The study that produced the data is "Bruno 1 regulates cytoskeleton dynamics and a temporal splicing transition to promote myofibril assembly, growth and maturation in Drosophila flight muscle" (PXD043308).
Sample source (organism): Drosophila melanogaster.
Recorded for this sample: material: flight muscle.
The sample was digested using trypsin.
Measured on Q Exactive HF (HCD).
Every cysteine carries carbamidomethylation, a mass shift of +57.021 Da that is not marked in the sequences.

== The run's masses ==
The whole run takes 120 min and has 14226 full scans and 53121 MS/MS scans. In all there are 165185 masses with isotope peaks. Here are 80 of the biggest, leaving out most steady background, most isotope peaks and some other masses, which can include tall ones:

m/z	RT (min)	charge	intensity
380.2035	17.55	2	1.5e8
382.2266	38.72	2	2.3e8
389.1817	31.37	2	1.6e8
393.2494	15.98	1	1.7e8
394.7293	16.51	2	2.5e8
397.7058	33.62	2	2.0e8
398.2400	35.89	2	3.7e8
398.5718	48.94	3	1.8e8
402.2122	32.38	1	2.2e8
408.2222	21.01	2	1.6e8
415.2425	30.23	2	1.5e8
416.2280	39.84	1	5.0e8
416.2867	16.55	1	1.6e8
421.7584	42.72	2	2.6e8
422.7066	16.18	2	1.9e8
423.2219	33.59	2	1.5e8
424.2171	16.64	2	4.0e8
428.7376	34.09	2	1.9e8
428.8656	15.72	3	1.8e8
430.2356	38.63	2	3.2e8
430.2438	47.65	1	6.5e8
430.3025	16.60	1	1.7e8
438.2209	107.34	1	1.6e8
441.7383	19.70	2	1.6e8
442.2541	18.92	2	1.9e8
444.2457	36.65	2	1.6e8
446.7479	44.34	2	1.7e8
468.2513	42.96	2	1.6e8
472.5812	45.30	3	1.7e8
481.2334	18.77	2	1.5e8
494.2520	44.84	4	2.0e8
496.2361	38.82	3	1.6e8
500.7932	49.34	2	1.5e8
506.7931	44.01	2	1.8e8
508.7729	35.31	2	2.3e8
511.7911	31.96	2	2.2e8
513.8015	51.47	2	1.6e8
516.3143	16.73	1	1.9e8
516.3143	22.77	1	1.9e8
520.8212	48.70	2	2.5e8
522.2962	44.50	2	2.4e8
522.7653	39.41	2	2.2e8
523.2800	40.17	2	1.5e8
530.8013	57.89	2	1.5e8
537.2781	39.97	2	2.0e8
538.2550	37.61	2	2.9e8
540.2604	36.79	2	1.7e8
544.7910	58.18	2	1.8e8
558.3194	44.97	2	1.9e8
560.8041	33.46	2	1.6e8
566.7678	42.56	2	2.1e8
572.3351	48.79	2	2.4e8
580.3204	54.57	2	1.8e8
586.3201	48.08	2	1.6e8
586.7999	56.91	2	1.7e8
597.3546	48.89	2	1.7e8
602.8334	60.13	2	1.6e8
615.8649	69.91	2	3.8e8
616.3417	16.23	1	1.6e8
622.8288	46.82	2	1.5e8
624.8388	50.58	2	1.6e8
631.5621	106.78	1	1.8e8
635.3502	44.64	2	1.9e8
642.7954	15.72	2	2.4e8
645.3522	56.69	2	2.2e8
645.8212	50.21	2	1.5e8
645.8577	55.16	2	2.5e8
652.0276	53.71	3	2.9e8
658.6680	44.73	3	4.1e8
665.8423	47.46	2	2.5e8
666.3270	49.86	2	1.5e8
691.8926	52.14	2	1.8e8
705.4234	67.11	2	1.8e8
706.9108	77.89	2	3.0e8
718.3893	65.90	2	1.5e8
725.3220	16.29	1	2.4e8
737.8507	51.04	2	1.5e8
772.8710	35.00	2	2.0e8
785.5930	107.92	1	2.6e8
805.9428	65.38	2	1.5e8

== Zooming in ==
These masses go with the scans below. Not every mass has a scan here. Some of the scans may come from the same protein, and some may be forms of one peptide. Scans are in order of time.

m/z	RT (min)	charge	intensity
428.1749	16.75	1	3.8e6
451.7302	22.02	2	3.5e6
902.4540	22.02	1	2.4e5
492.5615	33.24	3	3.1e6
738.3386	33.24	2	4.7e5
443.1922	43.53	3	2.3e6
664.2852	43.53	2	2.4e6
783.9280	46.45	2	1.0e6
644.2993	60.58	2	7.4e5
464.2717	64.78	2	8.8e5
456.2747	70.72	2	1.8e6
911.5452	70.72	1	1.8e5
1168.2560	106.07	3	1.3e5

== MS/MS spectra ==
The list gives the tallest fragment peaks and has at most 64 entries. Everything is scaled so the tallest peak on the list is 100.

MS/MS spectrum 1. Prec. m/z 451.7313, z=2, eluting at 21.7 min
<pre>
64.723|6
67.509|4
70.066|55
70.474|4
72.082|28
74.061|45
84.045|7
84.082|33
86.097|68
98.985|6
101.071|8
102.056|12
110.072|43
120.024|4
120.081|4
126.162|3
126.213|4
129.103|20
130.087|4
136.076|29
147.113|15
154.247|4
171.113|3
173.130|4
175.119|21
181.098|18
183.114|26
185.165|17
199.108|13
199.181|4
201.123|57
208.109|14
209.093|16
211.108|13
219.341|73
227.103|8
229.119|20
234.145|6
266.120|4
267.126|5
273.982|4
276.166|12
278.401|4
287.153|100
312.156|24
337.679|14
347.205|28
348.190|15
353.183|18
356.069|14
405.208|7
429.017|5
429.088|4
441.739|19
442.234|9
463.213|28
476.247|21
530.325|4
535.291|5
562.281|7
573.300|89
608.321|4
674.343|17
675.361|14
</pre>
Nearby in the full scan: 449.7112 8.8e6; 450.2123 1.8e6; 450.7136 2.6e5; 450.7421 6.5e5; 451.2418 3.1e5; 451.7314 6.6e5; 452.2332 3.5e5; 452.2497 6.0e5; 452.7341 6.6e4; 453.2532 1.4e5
Peaks accounted for: y1 +R 175.119 | y2 +T 276.166 | y3 +A 347.205 | y4 +E 476.247 | y5 +P 573.300 | y5(2+) 287.153 | y6 +T 674.343 | y6(2+) 337.679 | b2 +EV 229.119 | b2-H2O 211.108 | b3-H2O 312.156 | a1 102.056 | a2 201.123 | int TP-CO 171.113 | int TP-H2O 181.098 | int TP 199.108 | int PE-H2O 209.093 | int PE 227.103 | imm P 70.066 | imm V 72.082 | imm T 74.061 | imm E-H2O 84.045
Proposed peptide: EVTPEATR
Conf.: very strong
Next best: nothing close
Source protein: Protein Obscurin (Obsc, A8DYP0)

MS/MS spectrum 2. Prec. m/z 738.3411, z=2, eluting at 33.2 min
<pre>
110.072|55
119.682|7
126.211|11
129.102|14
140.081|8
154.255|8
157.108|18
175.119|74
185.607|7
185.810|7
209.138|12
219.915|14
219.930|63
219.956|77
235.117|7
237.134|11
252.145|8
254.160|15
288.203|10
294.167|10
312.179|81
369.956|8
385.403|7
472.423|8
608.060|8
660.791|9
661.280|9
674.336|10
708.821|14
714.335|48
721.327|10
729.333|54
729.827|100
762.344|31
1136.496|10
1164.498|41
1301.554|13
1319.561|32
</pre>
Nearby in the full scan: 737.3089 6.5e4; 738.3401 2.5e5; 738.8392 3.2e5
Peaks accounted for: y1 +R 175.119 | y2 +H 312.179 | y5 +CLE 714.335 | y10 1319.561 | b2 +RP 254.160 | b6 762.344 | b9 +CLE 1164.498 | b10 +H 1301.554 | y1-H2O 157.108 | y2-H2O 294.167 | b2-NH3 237.134 | a9 1136.496 | parent-H2O(2+) 729.333 | parent-NH3(2+) 729.827 | imm H 110.072
Proposed peptide: RPYTEDCLEHR
Conf.: very strong
Next best: nothing close
Source protein: Protein Obscurin (Obsc, A8DYP0)

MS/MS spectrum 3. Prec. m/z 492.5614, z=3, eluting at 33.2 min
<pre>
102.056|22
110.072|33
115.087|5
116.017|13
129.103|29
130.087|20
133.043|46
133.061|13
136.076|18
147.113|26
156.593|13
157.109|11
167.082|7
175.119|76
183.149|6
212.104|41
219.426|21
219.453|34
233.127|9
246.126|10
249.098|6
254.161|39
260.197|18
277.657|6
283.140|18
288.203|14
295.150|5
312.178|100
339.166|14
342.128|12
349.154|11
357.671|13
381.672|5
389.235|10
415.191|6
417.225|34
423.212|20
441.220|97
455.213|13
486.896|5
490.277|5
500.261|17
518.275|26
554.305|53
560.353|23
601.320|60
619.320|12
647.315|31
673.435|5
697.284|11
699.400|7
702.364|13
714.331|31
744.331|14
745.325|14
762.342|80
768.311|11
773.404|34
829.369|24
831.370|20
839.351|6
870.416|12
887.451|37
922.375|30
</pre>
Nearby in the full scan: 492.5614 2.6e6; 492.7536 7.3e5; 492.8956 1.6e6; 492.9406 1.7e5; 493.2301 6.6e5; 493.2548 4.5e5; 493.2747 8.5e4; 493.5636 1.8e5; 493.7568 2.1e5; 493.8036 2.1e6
The same neutral mass as scan 2, in a different charge state and at about the same time. Recurring here: scan 2's b2, b6, y1, y2 and y5.
Peaks accounted for: y1 +R 175.119 | y2 +H 312.178 | y2(2+) 156.593 | y3 +E 441.220 | y4 +L 554.305 | y4(2+) 277.657 | y5 +C 714.331 | y5(2+) 357.671 | y6 +D 829.369 | b2 +RP 254.161 | b3 +Y 417.225 | b4 +T 518.275 | b5 +E 647.315 | b6 +D 762.342 | b6(2+) 381.672 | b7 +C 922.375 | y1-H2O 157.109 | y2-NH3 295.150 | y3-H2O 423.212 | y5-NH3(2+) 349.154 | b4-H2O 500.261 | b6-H2O 744.331 | a4 490.277 | a5 619.320 | imm E 102.056 | imm H 110.072 | imm C(cam) 133.043 | imm Y 136.076
Proposed peptide: RPYTEDCLEHR
Conf.: very strong
Next best: nothing close
Source protein: Protein Obscurin (Obsc, A8DYP0)

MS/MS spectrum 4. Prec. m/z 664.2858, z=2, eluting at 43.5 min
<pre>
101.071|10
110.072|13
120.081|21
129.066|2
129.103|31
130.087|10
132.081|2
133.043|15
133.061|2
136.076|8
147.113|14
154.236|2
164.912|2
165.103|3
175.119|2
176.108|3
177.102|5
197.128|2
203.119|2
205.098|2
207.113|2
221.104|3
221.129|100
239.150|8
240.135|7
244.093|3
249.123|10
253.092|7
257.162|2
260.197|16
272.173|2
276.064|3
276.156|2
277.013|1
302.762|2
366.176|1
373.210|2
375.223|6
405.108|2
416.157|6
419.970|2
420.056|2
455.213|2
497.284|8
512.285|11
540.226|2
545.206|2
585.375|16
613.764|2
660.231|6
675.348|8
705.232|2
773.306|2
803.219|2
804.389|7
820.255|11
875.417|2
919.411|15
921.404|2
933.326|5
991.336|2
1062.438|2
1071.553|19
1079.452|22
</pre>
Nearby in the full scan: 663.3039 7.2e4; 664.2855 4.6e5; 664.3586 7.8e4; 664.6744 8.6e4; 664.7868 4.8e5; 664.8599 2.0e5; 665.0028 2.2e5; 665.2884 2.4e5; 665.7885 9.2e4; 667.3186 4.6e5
Peaks accounted for: y1 +K 147.113 | y2 +L 260.197 | y3 +D 375.223 | y4 +H 512.285 | y5 +Y 675.348 | y6 +E 804.389 | y7 +D 919.411 | y8 +C 1079.452 | y8(2+) 540.226 | y9(2+) +F 613.764 | b2 +TF 249.123 | y1-H2O 129.103 | y1-NH3 130.087 | y8-NH3 1062.438 | a2 221.129 | int HD 253.092 | int CD 276.064 | int HDL 366.176 | int CDE 405.108 | int YHD 416.157 | imm H 110.072 | imm F 120.081 | imm C(cam) 133.043 | imm Y 136.076
Proposed peptide: TFCDEYHDLK
Conf.: very strong
Next best: nothing close
Source protein: Protein Obscurin (Obsc, A8DYP0)

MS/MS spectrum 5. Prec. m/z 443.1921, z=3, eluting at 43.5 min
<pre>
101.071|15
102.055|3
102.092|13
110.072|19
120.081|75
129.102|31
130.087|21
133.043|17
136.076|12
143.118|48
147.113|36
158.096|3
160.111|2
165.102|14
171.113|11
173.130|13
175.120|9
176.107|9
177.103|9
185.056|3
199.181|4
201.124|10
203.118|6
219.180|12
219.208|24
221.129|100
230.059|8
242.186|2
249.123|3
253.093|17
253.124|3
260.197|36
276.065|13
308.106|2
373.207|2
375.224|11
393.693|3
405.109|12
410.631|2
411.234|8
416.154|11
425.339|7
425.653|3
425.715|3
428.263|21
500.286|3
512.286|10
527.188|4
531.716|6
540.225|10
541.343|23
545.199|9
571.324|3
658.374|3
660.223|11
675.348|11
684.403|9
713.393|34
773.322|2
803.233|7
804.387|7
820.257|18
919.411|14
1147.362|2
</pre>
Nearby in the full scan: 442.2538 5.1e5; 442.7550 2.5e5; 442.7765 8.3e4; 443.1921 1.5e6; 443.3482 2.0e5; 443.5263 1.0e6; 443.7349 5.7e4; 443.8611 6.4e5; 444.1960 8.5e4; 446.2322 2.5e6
Same neutral mass as scan 4, at another charge and at about the same time. Shared peaks include that scan's y1, y2, y3, y4, y5, y6, y7 and y8(2+).
Peaks accounted for: y1 +K 147.113 | y2 +L 260.197 | y3 +D 375.224 | y4 +H 512.286 | y5 +Y 675.348 | y6 +E 804.387 | y7 +D 919.411 | y8(2+) +C 540.225 | b2 +TF 249.123 | y1-H2O 129.102 | y1-NH3 130.087 | y2-H2O 242.186 | y6-H2O(2+) 393.693 | y8-NH3(2+) 531.716 | a2 221.129 | int HD 253.093 | int CD 276.065 | int FC 308.106 | int CDE 405.109 | int YHD 416.154 | int DEYH 545.199 | imm E 102.055 | imm H 110.072 | imm F 120.081 | imm C(cam) 133.043 | imm Y 136.076
Proposed peptide: TFCDEYHDLK
Conf.: very strong
Next best: nothing close
Source protein: Protein Obscurin (Obsc, A8DYP0)

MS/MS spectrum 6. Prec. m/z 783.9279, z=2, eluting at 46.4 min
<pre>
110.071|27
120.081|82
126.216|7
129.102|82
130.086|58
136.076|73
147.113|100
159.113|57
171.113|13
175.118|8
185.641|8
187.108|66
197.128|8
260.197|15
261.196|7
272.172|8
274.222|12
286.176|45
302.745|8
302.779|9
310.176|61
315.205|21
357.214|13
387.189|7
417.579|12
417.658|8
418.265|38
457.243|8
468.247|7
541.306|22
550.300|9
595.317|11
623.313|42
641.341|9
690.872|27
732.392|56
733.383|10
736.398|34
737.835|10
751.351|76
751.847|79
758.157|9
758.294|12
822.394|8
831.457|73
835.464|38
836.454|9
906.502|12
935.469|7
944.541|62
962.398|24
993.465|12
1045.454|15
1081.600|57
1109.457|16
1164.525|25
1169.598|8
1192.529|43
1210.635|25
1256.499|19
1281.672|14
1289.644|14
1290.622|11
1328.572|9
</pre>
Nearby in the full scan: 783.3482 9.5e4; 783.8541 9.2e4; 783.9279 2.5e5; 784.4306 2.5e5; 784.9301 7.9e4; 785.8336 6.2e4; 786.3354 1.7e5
Peaks accounted for: y1 +K 147.113 | y2 +I 260.197 | y4 +SA 418.265 | y7 +AQD 732.392 | y8 +V 831.457 | y9 +L 944.541 | y10 +H 1081.600 | y10(2+) 541.306 | y11 +E 1210.635 | y12 +A 1281.672 | y12(2+) 641.341 | y13(2+) +V 690.872 | b2 +SV 187.108 | b3 +V 286.176 | b4 +A 357.214 | b6 +EH 623.313 | b7 +L 736.398 | b8 +V 835.464 | b9 +A 906.502 | y1-H2O 129.102 | y1-NH3 130.086 | b5-H2O 468.247 | b13-H2O 1289.644 | b13-NH3 1290.622 | a2 159.113 | a6 595.317 | int VA 171.113 | int DSAI 387.189 | imm H 110.071
Proposed peptide: SVVAEHLVAQDSAIK
Conf.: very strong
Next best: nothing close
Source protein: COP9 signalosome complex subunit 6 (CSN6, Q9VCY3)

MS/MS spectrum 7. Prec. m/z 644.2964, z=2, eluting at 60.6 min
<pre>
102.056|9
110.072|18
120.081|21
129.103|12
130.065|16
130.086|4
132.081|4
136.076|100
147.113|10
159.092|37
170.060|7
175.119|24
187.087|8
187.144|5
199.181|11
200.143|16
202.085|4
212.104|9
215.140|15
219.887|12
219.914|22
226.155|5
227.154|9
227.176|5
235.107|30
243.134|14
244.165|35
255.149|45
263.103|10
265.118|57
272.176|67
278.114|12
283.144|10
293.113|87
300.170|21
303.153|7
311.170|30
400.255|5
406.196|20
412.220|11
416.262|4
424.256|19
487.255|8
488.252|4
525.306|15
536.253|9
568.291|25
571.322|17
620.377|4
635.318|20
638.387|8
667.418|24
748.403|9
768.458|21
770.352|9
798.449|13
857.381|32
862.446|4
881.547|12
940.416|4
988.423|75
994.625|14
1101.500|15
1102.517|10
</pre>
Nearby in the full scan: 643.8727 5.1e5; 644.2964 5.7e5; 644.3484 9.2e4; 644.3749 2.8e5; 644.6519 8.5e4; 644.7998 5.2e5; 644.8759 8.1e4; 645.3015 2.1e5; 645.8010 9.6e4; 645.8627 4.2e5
Peaks accounted for: y1 +R 175.119 | y4 +YMV 568.291 | y6 +SD 770.352 | y7 +S 857.381 | y8 +M 988.423 | y9 +L 1101.500 | b2 +WL 300.170 | a2 272.176 | imm Y 136.076 | imm W 159.092
Proposed peptide: WLMSSDYMVR
Conf.: very strong
Next best: nothing close
Source protein: Protein Obscurin (Obsc, A8DYP0)
Apparently also in the isolation window: YELLTPNVIPK, charge 2, m/z 643.87; its peaks: y1 147.113 | y2 244.165 | b2 293.113 | b3 406.196 | y6 667.418 | y7 768.458 | y8 881.547 | y9 994.625

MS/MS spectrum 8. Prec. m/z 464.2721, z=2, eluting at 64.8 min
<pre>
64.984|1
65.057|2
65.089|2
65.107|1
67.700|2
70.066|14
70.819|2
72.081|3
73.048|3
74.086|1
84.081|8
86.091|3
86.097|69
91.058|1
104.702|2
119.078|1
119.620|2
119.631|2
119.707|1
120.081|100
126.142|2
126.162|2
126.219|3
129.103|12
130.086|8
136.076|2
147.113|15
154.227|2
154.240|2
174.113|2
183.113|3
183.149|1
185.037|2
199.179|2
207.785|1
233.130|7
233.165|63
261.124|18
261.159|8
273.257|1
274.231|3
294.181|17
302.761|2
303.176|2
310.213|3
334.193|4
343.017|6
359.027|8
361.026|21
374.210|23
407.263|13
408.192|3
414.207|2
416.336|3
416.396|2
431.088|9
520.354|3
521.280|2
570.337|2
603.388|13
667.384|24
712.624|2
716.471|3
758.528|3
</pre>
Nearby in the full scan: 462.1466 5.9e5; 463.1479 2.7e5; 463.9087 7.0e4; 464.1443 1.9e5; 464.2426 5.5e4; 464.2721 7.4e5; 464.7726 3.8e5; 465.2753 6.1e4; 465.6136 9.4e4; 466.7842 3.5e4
Peaks accounted for: y1 +K 147.113 | y2 +F 294.181 | y3 +L 407.263 | y4 +L 520.354 | y5 +M[+15.9949] 667.384 | y5(2+) 334.193 | b2 +FI 261.159 | b3 +M[+15.9949] 408.192 | b4 +L 521.280 | y1-H2O 129.103 | y1-NH3 130.086 | y5-CH4SO 603.388 | y6-CH4SO 716.471 | a2 233.165 | int IM[+15.9949]-CO 233.130 | int IM[+15.9949] 261.124 | int IM[+15.9949]L 374.210 | imm K-NH3 84.081 | imm L/I 86.097 | imm F 120.081
Proposed peptide: FIM[+15.9949]LLFK
Conf.: very strong
Next best: nothing close
Source protein: Protein Obscurin (Obsc, A8DYP0)

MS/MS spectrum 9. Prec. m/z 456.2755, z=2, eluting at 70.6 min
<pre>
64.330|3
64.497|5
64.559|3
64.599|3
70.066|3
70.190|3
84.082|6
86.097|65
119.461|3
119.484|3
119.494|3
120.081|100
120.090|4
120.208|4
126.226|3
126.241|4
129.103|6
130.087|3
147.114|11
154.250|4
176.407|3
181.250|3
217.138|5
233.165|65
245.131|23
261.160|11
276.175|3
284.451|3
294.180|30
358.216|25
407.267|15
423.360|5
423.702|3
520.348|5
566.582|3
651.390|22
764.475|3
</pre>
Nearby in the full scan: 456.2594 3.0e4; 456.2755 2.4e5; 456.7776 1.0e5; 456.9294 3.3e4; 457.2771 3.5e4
Relative to scan 8, this peptide measures about 15.99 Da lighter. The peaks in common include scan 8's b2, y1, y2, y3 and y4. Moved by the same mass: that scan's y5 to 651.390.
Peaks accounted for: y1 +K 147.114 | y2 +F 294.180 | y3 +L 407.267 | y4 +L 520.348 | y5 +M 651.390 | y6 +I 764.475 | b2 +FI 261.160 | y1-H2O 129.103 | y1-NH3 130.087 | a2 233.165 | int IM-CO 217.138 | int IM 245.131 | int IML 358.216 | imm K-NH3 84.082 | imm L/I 86.097 | imm F 120.081
Proposed peptide: FIMLLFK
Conf.: very strong
Next best: nothing close
Source protein: Protein Obscurin (Obsc, A8DYP0)

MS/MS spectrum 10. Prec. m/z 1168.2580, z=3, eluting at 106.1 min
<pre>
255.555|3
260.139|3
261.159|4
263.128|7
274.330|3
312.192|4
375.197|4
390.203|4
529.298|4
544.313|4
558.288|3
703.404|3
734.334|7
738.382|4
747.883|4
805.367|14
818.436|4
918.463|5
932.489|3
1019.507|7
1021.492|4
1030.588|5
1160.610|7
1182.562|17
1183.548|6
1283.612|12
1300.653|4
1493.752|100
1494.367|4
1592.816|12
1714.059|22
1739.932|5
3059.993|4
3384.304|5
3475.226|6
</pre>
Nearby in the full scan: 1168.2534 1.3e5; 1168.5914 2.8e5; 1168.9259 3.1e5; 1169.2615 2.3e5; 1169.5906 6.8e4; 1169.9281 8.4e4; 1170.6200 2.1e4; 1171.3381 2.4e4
Peaks accounted for: y3 +AER 375.197 | y6 +TEE 734.334 | y7 +A 805.367 | y8 +L 918.463 | y9 +T 1019.507 | y10 +Y 1182.562 | y11 +T 1283.612 | y13 +PL 1493.752 | y14 +V 1592.816 | b2 +LF 261.159 | b3 +E 390.203 | b6 +SLI 703.404 | b7 +D 818.436 | b9 +LV 1030.588 | y13-H2O(2+) 738.382 | int PLT 312.192
Proposed peptide: LFESLIDLVDGEATM[+15.9949]LFVPLTYTLATEEAER
Conf.: strong
Next best: nothing close
Source protein: COP9 signalosome complex subunit 6 (CSN6, Q9VCY3)

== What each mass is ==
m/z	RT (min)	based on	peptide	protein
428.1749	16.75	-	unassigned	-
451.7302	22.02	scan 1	EVTPEATR	Obsc
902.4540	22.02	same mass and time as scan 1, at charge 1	EVTPEATR	Obsc
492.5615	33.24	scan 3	RPYTEDCLEHR	Obsc
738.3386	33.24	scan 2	RPYTEDCLEHR	Obsc
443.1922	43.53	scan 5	TFCDEYHDLK	Obsc
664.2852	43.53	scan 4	TFCDEYHDLK	Obsc
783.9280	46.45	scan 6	SVVAEHLVAQDSAIK	CSN6
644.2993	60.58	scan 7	WLMSSDYMVR	Obsc
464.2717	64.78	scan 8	FIM[+15.9949]LLFK	Obsc
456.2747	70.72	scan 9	FIMLLFK	Obsc
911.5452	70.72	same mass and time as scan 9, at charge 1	FIMLLFK	Obsc
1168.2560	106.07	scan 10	LFESLIDLVDGEATM[+15.9949]LFVPLTYTLATEEAER	CSN6

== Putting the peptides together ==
- Scans 1, 2, 3, 4, 5, 7, 8 and 9: 5 peptides of Protein Obscurin (Obsc, A8DYP0). These scans cover residues 4119-4133, 4139-4159 and 4173-4182 of its 4218 residues.
- Scans 6 and 10: 2 peptides of COP9 signalosome complex subunit 6 (CSN6, Q9VCY3). These scans cover residues 181-211 and 229-243 of its 341 residues.